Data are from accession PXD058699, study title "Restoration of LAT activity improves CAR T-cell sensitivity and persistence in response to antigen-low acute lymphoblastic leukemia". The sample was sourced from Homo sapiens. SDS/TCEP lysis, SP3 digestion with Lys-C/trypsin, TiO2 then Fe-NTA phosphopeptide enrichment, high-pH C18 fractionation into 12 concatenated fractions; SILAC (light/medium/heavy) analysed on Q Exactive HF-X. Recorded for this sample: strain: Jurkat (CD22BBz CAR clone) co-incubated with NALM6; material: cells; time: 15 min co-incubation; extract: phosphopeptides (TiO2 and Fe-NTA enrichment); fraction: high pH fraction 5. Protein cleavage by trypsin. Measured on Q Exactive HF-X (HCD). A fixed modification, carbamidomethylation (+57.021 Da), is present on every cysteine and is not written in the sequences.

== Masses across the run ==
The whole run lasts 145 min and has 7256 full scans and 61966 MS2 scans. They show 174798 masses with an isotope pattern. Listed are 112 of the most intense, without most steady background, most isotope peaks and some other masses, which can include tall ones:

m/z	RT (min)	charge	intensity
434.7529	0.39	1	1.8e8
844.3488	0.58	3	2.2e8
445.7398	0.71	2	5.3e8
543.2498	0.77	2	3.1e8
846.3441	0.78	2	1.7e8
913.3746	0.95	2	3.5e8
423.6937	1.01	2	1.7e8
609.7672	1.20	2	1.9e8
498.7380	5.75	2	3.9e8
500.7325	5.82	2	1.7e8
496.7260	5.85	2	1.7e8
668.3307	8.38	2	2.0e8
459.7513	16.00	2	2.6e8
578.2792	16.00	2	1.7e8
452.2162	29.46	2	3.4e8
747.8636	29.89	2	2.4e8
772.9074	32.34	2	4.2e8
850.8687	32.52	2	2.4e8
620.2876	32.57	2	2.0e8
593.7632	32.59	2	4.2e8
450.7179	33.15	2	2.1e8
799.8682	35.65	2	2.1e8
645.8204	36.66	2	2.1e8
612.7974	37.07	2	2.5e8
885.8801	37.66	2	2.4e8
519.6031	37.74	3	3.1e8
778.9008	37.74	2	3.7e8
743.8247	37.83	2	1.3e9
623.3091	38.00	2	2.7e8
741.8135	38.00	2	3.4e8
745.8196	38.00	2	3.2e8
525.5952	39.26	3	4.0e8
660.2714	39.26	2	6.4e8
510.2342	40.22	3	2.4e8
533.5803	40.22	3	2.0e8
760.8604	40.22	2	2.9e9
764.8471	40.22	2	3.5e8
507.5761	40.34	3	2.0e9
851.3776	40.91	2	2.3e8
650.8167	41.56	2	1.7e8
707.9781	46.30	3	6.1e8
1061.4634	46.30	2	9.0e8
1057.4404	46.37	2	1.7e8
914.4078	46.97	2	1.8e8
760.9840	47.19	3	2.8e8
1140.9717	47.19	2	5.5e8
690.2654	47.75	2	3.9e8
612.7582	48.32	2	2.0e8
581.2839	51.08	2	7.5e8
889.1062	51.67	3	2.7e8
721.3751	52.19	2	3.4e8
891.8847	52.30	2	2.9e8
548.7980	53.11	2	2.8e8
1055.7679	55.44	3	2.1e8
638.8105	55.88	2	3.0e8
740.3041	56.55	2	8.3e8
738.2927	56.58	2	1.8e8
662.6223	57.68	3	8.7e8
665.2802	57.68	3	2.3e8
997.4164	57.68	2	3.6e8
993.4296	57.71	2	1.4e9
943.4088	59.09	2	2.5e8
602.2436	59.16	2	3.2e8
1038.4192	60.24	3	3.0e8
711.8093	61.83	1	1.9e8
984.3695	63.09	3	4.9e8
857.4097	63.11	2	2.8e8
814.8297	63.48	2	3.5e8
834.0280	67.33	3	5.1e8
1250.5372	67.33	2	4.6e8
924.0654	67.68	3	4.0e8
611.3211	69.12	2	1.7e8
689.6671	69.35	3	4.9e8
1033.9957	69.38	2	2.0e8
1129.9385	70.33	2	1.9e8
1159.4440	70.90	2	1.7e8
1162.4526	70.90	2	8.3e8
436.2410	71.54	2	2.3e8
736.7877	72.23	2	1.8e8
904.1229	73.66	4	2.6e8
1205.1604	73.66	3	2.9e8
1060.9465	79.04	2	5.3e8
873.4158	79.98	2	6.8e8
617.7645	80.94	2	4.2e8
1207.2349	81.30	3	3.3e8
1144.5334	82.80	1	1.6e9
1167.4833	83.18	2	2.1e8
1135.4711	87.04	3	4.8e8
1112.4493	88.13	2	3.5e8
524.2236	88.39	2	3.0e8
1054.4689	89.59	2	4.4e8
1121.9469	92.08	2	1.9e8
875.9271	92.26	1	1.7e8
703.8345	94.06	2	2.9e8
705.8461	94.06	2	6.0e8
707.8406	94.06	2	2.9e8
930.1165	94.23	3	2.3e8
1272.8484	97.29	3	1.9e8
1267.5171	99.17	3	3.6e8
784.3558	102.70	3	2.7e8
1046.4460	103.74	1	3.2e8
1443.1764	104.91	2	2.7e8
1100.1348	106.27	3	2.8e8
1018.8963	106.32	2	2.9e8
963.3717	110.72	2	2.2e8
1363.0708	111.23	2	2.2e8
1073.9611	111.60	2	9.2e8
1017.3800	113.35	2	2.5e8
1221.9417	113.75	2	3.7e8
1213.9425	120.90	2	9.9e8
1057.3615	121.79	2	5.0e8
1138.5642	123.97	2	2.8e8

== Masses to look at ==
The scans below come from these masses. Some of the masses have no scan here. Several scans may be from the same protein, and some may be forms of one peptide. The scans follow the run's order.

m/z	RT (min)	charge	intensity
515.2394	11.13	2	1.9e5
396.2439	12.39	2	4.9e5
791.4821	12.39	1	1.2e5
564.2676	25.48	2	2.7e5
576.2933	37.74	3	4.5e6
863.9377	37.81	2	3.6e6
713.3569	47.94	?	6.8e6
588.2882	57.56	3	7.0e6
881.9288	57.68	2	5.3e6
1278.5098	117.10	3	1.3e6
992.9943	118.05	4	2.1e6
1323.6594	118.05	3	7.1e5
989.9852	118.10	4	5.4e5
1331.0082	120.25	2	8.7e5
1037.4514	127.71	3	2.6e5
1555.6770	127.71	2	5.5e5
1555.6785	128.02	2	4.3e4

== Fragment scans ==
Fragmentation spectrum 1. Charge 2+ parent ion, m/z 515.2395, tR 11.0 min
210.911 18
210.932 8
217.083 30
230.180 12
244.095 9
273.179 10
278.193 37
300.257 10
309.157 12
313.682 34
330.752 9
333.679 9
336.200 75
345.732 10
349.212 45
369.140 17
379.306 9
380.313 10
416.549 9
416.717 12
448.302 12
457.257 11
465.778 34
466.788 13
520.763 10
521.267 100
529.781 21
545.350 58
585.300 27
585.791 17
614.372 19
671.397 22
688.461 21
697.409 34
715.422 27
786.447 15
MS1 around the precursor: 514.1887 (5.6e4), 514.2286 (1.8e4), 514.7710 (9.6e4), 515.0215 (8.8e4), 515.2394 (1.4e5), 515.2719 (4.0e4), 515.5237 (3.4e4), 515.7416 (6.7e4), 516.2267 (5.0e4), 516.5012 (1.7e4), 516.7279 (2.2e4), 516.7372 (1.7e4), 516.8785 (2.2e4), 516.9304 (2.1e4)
Proposed peptide: SETS(+79.97)PVAPR(+6.02)
P(correct): 0.95
Close rivals: SET(+79.97)SPVAPR(+6.02) - 0.05
The peaks do not settle the modification site.
Protein: Rap guanine nucleotide exchange factor 2 (RAPGEF2, Q9Y4G8)
Marked peaks (best match):
278.193	y_2 +PR(+6.02)
448.302	y_4 +VA
545.350	y_5 +P
273.179	y_5++
217.083	b_2 +SE
614.372	y_6-H3PO4
715.422	y_7-H3PO4

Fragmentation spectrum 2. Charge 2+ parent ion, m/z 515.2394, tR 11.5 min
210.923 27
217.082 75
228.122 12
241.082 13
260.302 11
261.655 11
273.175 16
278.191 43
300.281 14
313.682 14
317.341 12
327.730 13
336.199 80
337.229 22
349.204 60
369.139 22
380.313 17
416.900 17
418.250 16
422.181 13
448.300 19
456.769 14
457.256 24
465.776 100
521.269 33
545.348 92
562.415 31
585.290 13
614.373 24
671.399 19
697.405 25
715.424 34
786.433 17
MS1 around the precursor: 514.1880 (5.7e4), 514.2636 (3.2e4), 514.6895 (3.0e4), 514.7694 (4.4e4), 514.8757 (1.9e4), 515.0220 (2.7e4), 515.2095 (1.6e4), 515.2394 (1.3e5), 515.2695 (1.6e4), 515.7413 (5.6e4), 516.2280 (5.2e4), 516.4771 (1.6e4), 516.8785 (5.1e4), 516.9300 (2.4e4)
The same precursor as scan 1 and at about the same time. Shared peaks include that scan's b_2, y_2, y_4, y_5 and y_5++.
Proposed peptide: SETS(+79.97)PVAPR(+6.02)
P(correct): 0.95
Close rivals: SET(+79.97)SPVAPR(+6.02) - 0.05
The peaks do not settle the modification site.
Protein: Rap guanine nucleotide exchange factor 2 (RAPGEF2, Q9Y4G8)
Marked peaks (best match):
278.191	y_2 +PR(+6.02)
448.300	y_4 +VA
545.348	y_5 +P
273.175	y_5++
217.082	b_2 +SE
614.373	y_6-H3PO4
715.424	y_7-H3PO4

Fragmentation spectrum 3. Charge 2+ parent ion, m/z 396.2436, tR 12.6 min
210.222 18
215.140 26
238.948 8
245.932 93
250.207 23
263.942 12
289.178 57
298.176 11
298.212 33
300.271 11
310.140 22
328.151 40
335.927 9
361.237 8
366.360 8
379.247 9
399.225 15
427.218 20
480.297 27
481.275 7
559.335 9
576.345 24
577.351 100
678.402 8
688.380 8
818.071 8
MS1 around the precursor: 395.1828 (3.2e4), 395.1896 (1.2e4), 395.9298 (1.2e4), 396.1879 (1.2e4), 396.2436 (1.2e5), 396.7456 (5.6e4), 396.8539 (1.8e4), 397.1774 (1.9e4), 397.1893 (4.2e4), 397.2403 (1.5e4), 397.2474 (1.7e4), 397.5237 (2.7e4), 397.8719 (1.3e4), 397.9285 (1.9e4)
Proposed peptide: LTPTEVK(+4.03)
P(correct): 0.99
Close rivals: n/a
Protein: Proteasome subunit alpha type-2 (PSMA2, P25787)
Marked peaks:
250.207	y_2 +VK(+4.03)
379.247	y_3 +E
480.297	y_4 +T
577.351	y_5 +P
289.178	y_5++
678.402	y_6 +T
215.140	b_2 +LT
361.237	y_3-H2O
559.335	y_5-H2O
310.140	int(PTE-H2O)
328.151	int(PTE)
427.218	int(PTEV)

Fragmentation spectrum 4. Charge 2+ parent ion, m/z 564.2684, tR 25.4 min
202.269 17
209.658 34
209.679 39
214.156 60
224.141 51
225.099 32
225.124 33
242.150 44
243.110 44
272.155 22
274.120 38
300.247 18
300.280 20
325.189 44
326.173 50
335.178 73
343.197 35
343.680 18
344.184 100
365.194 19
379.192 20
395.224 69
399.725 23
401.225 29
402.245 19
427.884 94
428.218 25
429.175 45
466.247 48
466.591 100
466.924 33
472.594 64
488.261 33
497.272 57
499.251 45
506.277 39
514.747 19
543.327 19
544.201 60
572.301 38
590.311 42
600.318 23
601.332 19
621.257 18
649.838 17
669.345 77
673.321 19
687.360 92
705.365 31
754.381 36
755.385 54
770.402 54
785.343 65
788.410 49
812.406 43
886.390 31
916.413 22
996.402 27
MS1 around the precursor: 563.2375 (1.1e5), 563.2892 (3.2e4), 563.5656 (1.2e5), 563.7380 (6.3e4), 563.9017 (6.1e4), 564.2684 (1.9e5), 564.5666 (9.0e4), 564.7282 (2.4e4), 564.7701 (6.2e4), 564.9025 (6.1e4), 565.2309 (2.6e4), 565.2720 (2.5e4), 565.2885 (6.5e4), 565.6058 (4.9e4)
Proposed peptide: QLTPPEGSS(+79.97)K(+4.03)
P(correct): 0.40
Close rivals: QLTPPEGS(+79.97)SK(+4.03) - 0.30
The peaks do not settle the modification site.
Protein: Eukaryotic translation initiation factor 3 subunit C-like protein (EIF3CL, B5ME19) (or a close relative), if the peptide is right
Marked peaks (best match):
785.343	y_7
886.390	y_8 +T
242.150	b_2 +QL
343.197	b_3 +T
590.311	y_6-H3PO4
687.360	y_7-H3PO4
344.184	y_7-H3PO4++
788.410	y_8-H3PO4
224.141	b_2-H2O
225.124	b_2-NH3
325.189	b_3-H2O
326.173	b_3-NH3
705.365	b_7-H2O
214.156	a_2

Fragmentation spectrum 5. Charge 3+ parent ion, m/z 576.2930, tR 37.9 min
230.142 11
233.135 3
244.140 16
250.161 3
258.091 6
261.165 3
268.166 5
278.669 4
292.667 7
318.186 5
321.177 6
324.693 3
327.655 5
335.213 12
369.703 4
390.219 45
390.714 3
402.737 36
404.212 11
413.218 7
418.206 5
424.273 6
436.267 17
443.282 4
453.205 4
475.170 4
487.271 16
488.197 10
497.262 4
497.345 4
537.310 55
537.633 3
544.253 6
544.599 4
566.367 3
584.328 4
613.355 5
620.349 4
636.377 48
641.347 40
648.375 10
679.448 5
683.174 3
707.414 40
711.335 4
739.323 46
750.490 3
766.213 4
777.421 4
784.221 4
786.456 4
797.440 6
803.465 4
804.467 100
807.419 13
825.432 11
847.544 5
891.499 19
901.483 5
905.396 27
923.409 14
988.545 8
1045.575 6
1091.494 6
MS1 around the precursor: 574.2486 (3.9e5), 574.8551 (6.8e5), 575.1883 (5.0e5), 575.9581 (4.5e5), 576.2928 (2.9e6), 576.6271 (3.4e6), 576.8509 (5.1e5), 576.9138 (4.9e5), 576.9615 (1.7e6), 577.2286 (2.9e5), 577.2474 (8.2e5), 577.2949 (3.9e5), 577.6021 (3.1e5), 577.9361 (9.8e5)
Proposed peptide: SR(+6.02)AS(+79.97)PPGPSPAVTTGPR(+6.02)
P(correct): 0.99
Close rivals: n/a
Protein: Delphilin (GRID2IP, A4D2P6)
Marked peaks:
335.213	y_3 +GPR(+6.02)
537.310	y_5 +TT
636.377	y_6 +V
707.414	y_7 +A
804.467	y_8 +P
402.737	y_8++
891.499	y_9 +S
988.545	y_10 +P
1045.575	y_11 +G
620.349	y_13++ +PP
250.161	b_2 +SR(+6.02)
488.197	b_4 +AS(+79.97)
739.323	b_7 +PPG
923.409	b_9 +PS
1091.494	b_11 +PA
261.165	y_2-NH3
318.186	y_3-NH3
786.456	y_8-H2O
233.135	b_2-NH3
390.219	b_4-H3PO4
487.271	b_5-H3PO4
244.140	b_5-H3PO4++
584.328	b_6-H3PO4
292.667	b_6-H3PO4++
641.347	b_7-H3PO4
321.177	b_7-H3PO4++
369.703	b_8-H3PO4++
825.432	b_9-H3PO4
905.396	b_9-H2O
413.218	b_9-H3PO4++
453.205	b_9-H2O++
497.262	b_11-H3PO4++
268.166	int(PAV)

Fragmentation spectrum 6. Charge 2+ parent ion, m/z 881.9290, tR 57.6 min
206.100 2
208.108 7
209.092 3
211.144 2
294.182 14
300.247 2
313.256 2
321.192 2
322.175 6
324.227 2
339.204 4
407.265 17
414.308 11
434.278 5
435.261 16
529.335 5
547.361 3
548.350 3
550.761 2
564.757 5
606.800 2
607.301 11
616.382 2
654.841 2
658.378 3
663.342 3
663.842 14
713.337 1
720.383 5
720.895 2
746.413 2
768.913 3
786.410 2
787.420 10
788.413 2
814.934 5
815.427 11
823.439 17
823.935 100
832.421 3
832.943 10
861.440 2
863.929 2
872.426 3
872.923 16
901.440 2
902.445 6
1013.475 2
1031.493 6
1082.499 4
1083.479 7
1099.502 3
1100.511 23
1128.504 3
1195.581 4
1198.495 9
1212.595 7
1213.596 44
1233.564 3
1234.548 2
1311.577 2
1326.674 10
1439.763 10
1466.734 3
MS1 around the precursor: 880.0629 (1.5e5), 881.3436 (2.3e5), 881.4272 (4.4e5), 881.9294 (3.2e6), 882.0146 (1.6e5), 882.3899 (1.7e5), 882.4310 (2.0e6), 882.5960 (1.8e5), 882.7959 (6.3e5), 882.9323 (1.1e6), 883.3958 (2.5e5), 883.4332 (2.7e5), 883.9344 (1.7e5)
Proposed peptide: QPLLLS(+79.97)EDEEDTK(+4.03)R(+6.02)
P(correct): 0.99
Close rivals: n/a
Protein: Eukaryotic translation initiation factor 3 subunit C-like protein (EIF3CL, B5ME19) (or a close relative)
Marked peaks:
313.256	y_2 +K(+4.03)R(+6.02)
414.308	y_3 +T
529.335	y_4 +D
658.378	y_5 +E
787.420	y_6 +E
902.445	y_7 +D
1031.493	y_8 +E
1198.495	y_9 +S(+79.97)
1311.577	y_10 +L
339.204	b_3 +QPL
1013.475	y_8-H2O
1100.511	y_9-H3PO4
550.761	y_9-H3PO4++
1213.596	y_10-H3PO4
607.301	y_10-H3PO4++
1326.674	y_11-H3PO4
663.842	y_11-H3PO4++
1439.763	y_12-H3PO4
720.383	y_12-H3PO4++
768.913	y_13-H3PO4++
208.108	b_2-H2O
209.092	b_2-NH3
321.192	b_3-H2O
322.175	b_3-NH3
434.278	b_4-H2O
435.261	b_4-NH3
547.361	b_5-H2O
548.350	b_5-NH3
832.943	precursor-H3PO4++
872.923	precursor-H2O++
211.144	int(PL)
324.227	int(PLL)

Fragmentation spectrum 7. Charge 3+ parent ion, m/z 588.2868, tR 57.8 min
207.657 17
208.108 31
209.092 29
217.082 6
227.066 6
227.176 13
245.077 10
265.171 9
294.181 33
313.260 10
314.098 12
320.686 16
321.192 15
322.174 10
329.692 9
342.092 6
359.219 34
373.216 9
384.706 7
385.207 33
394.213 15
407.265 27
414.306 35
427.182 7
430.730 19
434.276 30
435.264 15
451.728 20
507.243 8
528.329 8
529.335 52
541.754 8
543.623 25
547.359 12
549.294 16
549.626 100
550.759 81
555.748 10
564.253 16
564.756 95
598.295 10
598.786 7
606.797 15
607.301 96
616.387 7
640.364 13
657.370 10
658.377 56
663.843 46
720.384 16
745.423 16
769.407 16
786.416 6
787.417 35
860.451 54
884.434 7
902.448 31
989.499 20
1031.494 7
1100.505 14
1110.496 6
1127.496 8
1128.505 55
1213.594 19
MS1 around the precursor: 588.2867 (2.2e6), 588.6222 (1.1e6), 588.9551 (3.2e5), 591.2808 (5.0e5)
Same neutral mass as scan 6, at another charge and at about the same time. The peaks in common include scan 6's y_2, y_3, y_4, y_5, y_6, y_7 and y_8.
Proposed peptide: QPLLLS(+79.97)EDEEDTK(+4.03)R(+6.02)
P(correct): 0.99
Close rivals: n/a
Protein: Eukaryotic translation initiation factor 3 subunit C-like protein (EIF3CL, B5ME19) (or a close relative)
Marked peaks:
313.260	y_2 +K(+4.03)R(+6.02)
414.306	y_3 +T
207.657	y_3++
529.335	y_4 +D
265.171	y_4++
658.377	y_5 +E
329.692	y_5++
787.417	y_6 +E
394.213	y_6++
902.448	y_7 +D
451.728	y_7++
1031.494	y_8 +E
640.364	y_5-H2O
320.686	y_5-H2O++
769.407	y_6-H2O
385.207	y_6-H2O++
884.434	y_7-H2O
507.243	y_8-H2O++
1100.505	y_9-H3PO4
550.759	y_9-H3PO4++
1213.594	y_10-H3PO4
607.301	y_10-H3PO4++
663.843	y_11-H3PO4++
720.384	y_12-H3PO4++
208.108	b_2-H2O
209.092	b_2-NH3
321.192	b_3-H2O
322.174	b_3-NH3
434.276	b_4-H2O
435.264	b_4-NH3
547.359	b_5-H2O
217.082	int(DT)
227.066	int(ED-H2O)
227.176	int(LL)
245.077	int(ED)

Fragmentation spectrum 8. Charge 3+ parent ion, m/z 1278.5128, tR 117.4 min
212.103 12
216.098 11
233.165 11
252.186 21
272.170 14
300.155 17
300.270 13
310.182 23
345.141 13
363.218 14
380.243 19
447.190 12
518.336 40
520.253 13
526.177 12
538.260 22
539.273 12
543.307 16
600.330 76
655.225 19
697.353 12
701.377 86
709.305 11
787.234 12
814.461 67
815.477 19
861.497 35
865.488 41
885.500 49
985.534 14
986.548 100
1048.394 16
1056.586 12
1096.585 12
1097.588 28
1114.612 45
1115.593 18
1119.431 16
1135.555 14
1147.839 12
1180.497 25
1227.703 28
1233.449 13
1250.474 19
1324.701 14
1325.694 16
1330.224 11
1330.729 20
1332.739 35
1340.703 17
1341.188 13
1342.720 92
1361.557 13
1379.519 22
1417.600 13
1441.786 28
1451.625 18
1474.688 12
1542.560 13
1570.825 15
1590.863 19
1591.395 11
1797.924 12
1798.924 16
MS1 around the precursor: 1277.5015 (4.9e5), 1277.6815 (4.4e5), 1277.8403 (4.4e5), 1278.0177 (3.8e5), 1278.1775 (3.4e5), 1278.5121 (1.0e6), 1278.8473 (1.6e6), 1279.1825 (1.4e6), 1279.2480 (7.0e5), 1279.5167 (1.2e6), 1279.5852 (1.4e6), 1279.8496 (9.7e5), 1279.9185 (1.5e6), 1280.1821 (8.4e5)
Proposed peptide: GELM(+15.99)ENDQDAMEYS(+79.97)S(+79.97)EEEEVDLQTALTGYQTK(+4.03)
P(correct): 0.65
Close rivals: GELM(+15.99)ENDQDAMEY(+79.97)SS(+79.97)EEEEVDLQTALTGYQTK(+4.03) - 0.15; GELM(+15.99)ENDQDAMEY(+79.97)S(+79.97)SEEEEVDLQTALTGYQTK(+4.03) - 0.15
The peaks do not settle the modification site.
Protein: Probable ATP-dependent RNA helicase DDX46 (DDX46, Q7L014)
Marked peaks (best match):
252.186	y_2 +TK(+4.03)
380.243	y_3 +Q
543.307	y_4 +Y
600.330	y_5 +G
701.377	y_6 +T
814.461	y_7 +L
885.500	y_8 +A
986.548	y_9 +T
1114.612	y_10 +Q
1227.703	y_11 +L
1342.720	y_12 +D
1441.786	y_13 +V
1570.825	y_14 +E
300.155	b_3 +GEL
447.190	b_4 +M(+15.99)
1048.394	b_9
1119.431	b_10 +A
1250.474	b_11 +M
1379.519	b_12 +E
1542.560	b_13 +Y
363.218	y_3-NH3
1096.585	y_10-H2O
1097.588	y_10-NH3
1324.701	y_12-H2O
1325.694	y_12-NH3
1233.449	b_11-NH3

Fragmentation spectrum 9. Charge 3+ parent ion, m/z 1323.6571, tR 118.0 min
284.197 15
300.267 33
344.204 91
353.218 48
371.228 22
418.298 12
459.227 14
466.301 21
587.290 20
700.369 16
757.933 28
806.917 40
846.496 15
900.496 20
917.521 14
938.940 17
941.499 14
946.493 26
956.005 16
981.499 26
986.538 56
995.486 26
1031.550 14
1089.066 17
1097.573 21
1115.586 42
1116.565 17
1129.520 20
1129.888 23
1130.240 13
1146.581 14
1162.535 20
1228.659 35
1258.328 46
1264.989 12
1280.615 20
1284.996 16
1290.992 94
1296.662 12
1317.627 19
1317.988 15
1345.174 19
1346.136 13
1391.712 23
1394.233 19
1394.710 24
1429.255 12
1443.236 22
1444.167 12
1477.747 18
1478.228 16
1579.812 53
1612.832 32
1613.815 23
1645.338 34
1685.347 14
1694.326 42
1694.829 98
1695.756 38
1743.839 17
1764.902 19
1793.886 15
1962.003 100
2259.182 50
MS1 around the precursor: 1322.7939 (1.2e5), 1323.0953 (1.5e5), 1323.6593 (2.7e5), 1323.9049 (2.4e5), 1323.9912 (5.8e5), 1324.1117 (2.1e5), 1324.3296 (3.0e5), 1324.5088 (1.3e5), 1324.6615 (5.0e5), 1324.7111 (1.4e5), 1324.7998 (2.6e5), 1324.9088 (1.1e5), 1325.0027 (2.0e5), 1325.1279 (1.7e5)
Proposed peptide: GILSLPHQAS(+79.97)PVSR(+6.02)T(+79.97)PSLPAVDTSYINTSLIQDYR(+6.02)
P(correct): 0.85
Close rivals: GILSLPHQAS(+79.97)PVS(+79.97)R(+6.02)TPSLPAVDTSYINTSLIQDYR(+6.02) - 0.10
The peaks do not settle the modification site.
Protein: E3 SUMO-protein ligase PIAS1 (PIAS1, O75925)
Marked peaks (best match):
344.204	y_2 +YR(+6.02)
459.227	y_3 +D
587.290	y_4 +Q
700.369	y_5 +I
900.496	y_7 +SL
1115.586	y_9 +NT
1228.659	y_10 +I
1391.712	y_11 +Y
1579.812	y_13 +TS
1694.829	y_14 +D
1793.886	y_15 +V
1962.003	y_17 +PA
981.499	y_17++
2259.182	y_20 +PSL
1345.174	y_23++ +SR(+6.02)T(+79.97)
1394.710	y_24++ +V
1443.236	y_25++ +P
284.197	b_3 +GIL
371.228	b_4 +S
846.496	b_8
917.521	b_9 +A
1280.615	b_12 +S(+79.97)PV
1097.573	y_9-H2O
1394.233	y_25-H3PO4++
1477.747	y_26-H3PO4++
1694.326	y_30-H3PO4++
353.218	b_4-H2O
466.301	b_5-H2O
986.538	b_10-H3PO4
1612.832	b_15-H3PO4
806.917	b_15-H3PO4++
938.940	b_17-H2O++
995.486	b_18-H2O++
1089.066	b_21-H3PO4++
1146.581	b_22-H3PO4++
1290.992	precursor-H3PO4+++
1317.988	precursor-NH3+++

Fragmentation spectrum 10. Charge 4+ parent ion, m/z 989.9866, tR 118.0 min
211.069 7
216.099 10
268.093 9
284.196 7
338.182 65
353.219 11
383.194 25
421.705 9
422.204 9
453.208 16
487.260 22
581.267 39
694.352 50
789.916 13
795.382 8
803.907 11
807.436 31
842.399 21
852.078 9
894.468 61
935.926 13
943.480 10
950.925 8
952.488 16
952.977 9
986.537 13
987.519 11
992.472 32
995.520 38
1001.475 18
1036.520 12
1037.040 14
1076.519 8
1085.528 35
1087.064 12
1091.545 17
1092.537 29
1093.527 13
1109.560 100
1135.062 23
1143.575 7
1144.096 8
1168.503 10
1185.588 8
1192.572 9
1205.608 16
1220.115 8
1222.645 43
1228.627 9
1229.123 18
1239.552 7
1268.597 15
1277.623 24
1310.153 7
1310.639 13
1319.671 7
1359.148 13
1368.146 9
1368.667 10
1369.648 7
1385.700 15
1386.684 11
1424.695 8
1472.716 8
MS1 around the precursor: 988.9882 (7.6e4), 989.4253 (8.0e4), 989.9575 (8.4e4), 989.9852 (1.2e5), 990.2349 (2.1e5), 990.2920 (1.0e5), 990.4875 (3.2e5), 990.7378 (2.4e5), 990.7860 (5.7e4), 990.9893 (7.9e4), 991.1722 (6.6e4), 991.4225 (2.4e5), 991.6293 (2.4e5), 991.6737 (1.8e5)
Proposed peptide: GILSLPHQAS(+79.97)PVSRT(+79.97)PSLPAVDTSYINTSLIQDYR
P(correct): 0.30
Close rivals: GILSLPHQAS(+79.97)PVS(+79.97)RTPSLPAVDTSYINTSLIQDYR - 0.25; GILS(+79.97)LPHQASPVSRT(+79.97)PSLPAVDTSYINTSLIQDYR - 0.15; GILS(+79.97)LPHQASPVS(+79.97)RTPSLPAVDTSYINTSLIQDYR - 0.10
The peaks do not settle the modification site.
Protein: E3 SUMO-protein ligase PIAS1 (PIAS1, O75925), if the peptide is right
Marked peaks (best match):
338.182	y_2 +YR
453.208	y_3 +D
581.267	y_4 +Q
694.352	y_5 +I
807.436	y_6 +L
894.468	y_7 +S
995.520	y_8 +T
1109.560	y_9 +N
1222.645	y_10 +I
1385.700	y_11 +Y
284.196	b_3 +GIL
1001.475	b_18++
1085.528	b_20++ +PA
1135.062	b_21++ +V
1192.572	b_22++ +D
795.382	b_22+++
1368.146	b_25++ +TSY
1424.695	b_26++ +I
1091.545	y_9-H2O
1092.537	y_9-NH3
1205.608	y_10-NH3
1368.667	y_11-NH3
353.219	b_4-H2O
986.537	b_10-H3PO4
803.907	b_15-H3PO4++
935.926	b_17-H2O++
952.488	b_18-H3PO4++
992.472	b_18-H2O++
1076.519	b_20-H2O++
1143.575	b_22-H3PO4++
1277.623	b_24-H2O++
1359.148	b_25-H2O++
216.099	int(NT)
383.194	int(PAVD)

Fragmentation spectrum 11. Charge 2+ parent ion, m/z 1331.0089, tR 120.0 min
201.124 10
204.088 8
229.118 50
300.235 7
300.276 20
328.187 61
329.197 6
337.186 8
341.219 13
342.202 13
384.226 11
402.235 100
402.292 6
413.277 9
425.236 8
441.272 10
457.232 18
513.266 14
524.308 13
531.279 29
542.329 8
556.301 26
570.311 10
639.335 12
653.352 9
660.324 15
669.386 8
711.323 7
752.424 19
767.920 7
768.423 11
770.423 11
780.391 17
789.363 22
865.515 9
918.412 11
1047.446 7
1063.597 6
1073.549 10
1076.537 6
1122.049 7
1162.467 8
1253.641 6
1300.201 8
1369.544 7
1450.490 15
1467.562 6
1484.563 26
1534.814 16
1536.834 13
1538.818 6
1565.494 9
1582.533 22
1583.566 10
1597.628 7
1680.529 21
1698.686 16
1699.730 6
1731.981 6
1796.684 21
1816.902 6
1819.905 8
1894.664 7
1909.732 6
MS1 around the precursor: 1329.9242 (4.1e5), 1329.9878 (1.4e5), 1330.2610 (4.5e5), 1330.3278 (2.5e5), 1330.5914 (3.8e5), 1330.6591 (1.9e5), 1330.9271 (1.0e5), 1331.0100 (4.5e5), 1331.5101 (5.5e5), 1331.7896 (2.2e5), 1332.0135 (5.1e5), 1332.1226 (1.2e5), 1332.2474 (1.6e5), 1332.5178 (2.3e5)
Proposed peptide: VEVIDLTIDS(+79.97)S(+79.97)S(+79.97)DEEEEEPSAK
P(correct): 0.98
Close rivals: n/a
Protein: E3 SUMO-protein ligase PIAS1 (PIAS1, O75925)
Marked peaks:
402.235	y_4
531.279	y_5 +E
660.324	y_6 +E
789.363	y_7 +E
918.412	y_8 +E
1047.446	y_9 +E
1162.467	y_10 +D
229.118	b_2 +VE
328.187	b_3 +V
441.272	b_4 +I
556.301	b_5 +D
669.386	b_6 +L
770.423	b_7 +T
384.226	y_4-H2O
513.266	y_5-H2O
1565.494	y_13-H3PO4
1680.529	y_14-H3PO4
1894.664	y_16-H3PO4
752.424	b_7-H2O
865.515	b_8-H2O
201.124	a_2
413.277	a_4
342.202	int(EVI)
457.232	int(EVID)

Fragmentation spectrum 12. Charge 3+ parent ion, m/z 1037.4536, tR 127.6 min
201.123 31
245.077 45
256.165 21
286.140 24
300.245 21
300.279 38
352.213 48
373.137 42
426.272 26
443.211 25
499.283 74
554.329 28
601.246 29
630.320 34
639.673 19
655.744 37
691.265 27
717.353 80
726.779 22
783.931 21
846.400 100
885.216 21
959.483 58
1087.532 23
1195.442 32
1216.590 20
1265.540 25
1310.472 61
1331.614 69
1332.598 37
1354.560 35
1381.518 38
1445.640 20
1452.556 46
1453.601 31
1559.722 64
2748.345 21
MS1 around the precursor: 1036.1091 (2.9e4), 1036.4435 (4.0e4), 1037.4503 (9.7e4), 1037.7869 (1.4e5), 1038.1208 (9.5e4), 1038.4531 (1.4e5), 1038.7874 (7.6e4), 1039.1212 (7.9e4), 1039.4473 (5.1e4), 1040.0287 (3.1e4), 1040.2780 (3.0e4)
Proposed peptide: AALGLQDS(+79.97)DDEDAAVDIDEQIESMFNSK(+4.03)
P(correct): 0.99
Close rivals: n/a
Protein: Probable ATP-dependent RNA helicase DDX46 (DDX46, Q7L014)
Marked peaks:
352.213	y_3 +NSK(+4.03)
499.283	y_4 +F
630.320	y_5 +M
717.353	y_6 +S
846.400	y_7 +E
959.483	y_8 +I
1087.532	y_9 +Q
1216.590	y_10 +E
1331.614	y_11 +D
1559.722	y_13 +DI
256.165	b_3 +AAL
426.272	b_5 +GL
554.329	b_6 +Q
1195.442	b_11
1310.472	b_12 +D
1381.518	b_13 +A
1452.556	b_14 +A
1354.560	b_14-H3PO4
245.077	int(DE)
286.140	int(AVD)
373.137	int(DEQ)
443.211	int(VDID)

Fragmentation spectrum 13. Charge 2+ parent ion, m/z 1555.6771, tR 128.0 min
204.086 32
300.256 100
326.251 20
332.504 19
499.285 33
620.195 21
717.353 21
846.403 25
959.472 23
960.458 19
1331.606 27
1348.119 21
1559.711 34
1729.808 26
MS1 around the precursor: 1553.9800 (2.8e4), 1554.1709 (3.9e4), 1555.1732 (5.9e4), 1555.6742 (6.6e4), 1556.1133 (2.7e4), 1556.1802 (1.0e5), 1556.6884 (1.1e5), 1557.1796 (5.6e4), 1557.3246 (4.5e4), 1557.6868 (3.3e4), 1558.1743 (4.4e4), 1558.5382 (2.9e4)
The same neutral mass as scan 12, at another charge and at about the same time. Recurring here: scan 12's y_4, y_6, y_7, y_8, y_11 and y_13.
Proposed peptide: AALGLQDS(+79.97)DDEDAAVDIDEQIESMFNSK(+4.03)
P(correct): 0.90
Close rivals: n/a
Protein: Probable ATP-dependent RNA helicase DDX46 (DDX46, Q7L014)
Marked peaks:
499.285	y_4
717.353	y_6 +SM
846.403	y_7 +E
959.472	y_8 +I
1331.606	y_11 +DEQ
1559.711	y_13 +DI
1729.808	y_15 +AV

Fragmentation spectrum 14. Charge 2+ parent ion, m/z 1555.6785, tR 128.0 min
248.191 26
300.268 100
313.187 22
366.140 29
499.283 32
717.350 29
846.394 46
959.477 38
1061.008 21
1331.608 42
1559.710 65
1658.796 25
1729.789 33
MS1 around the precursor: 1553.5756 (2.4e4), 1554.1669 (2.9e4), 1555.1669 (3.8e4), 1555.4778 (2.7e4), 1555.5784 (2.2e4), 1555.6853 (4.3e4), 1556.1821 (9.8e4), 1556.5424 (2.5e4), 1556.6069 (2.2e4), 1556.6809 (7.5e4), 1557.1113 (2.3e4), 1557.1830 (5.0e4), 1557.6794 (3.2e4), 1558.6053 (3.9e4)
Same precursor as scan 13 and at about the same time. Shared peaks include scan 13's y_4, y_6, y_7, y_8, y_11 and y_13.
Proposed peptide: AALGLQDS(+79.97)DDEDAAVDIDEQIESMFNSK(+4.03)
P(correct): 0.90
Close rivals: n/a
Protein: Probable ATP-dependent RNA helicase DDX46 (DDX46, Q7L014)
Marked peaks:
499.283	y_4
717.350	y_6 +SM
846.394	y_7 +E
959.477	y_8 +I
1331.608	y_11 +DEQ
1559.710	y_13 +DI
1658.796	y_14 +V
313.187	b_4

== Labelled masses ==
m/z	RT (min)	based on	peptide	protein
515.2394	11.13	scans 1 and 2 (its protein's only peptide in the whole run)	SETS(+79.97)PVAPR(+6.02) (site uncertain)	RAPGEF2 (rests on one peptide)
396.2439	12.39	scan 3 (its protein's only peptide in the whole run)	LTPTEVK(+4.03)	PSMA2 (rests on one peptide)
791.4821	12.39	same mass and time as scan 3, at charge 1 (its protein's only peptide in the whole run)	LTPTEVK(+4.03)	PSMA2 (rests on one peptide)
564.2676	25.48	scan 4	QLTPPEGSS(+79.97)K(+4.03) (only a guess)	EIF3CL (or a close relative), if the peptide is right
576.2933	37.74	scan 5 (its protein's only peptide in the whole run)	SR(+6.02)AS(+79.97)PPGPSPAVTTGPR(+6.02)	GRID2IP (rests on one peptide)
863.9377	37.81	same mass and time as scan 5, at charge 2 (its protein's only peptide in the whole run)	SR(+6.02)AS(+79.97)PPGPSPAVTTGPR(+6.02)	GRID2IP (rests on one peptide)
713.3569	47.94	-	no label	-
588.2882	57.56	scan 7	QPLLLS(+79.97)EDEEDTK(+4.03)R(+6.02)	EIF3CL (or a close relative)
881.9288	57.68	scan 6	QPLLLS(+79.97)EDEEDTK(+4.03)R(+6.02)	EIF3CL (or a close relative)
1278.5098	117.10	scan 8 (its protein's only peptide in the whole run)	GELM(+15.99)ENDQDAMEYS(+79.97)S(+79.97)EEEEVDLQTALTGYQTK(+4.03) (site uncertain)	DDX46 (rests on one peptide)
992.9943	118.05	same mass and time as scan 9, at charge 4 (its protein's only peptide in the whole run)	GILSLPHQAS(+79.97)PVSR(+6.02)T(+79.97)PSLPAVDTSYINTSLIQDYR(+6.02) (site uncertain)	PIAS1 (rests on one peptide)
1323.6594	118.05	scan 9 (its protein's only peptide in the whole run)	GILSLPHQAS(+79.97)PVSR(+6.02)T(+79.97)PSLPAVDTSYINTSLIQDYR(+6.02) (site uncertain)	PIAS1 (rests on one peptide)
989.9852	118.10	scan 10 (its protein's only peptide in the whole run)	GILSLPHQAS(+79.97)PVSRT(+79.97)PSLPAVDTSYINTSLIQDYR (only a guess)	PIAS1, if the peptide is right (rests on one peptide)
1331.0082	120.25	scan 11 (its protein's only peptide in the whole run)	VEVIDLTIDS(+79.97)S(+79.97)S(+79.97)DEEEEEPSAK	PIAS1 (rests on one peptide)
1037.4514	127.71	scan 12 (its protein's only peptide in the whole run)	AALGLQDS(+79.97)DDEDAAVDIDEQIESMFNSK(+4.03)	DDX46 (rests on one peptide)
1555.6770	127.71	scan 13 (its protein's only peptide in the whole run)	AALGLQDS(+79.97)DDEDAAVDIDEQIESMFNSK(+4.03)	DDX46 (rests on one peptide)
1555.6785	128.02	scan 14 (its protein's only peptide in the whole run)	AALGLQDS(+79.97)DDEDAAVDIDEQIESMFNSK(+4.03)	DDX46 (rests on one peptide)

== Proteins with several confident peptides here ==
- Scans 8, 12, 13 and 14: 2 peptides of Probable ATP-dependent RNA helicase DDX46 (DDX46, Q7L014). These scans cover residues 282-313 and 797-824 of its 1031 residues.
- Scans 9 and 11: 2 peptides of E3 SUMO-protein ligase PIAS1 (PIAS1, O75925). These scans cover residues 457-478 and 494-528 of its 651 residues. Scan 10 may belong here too.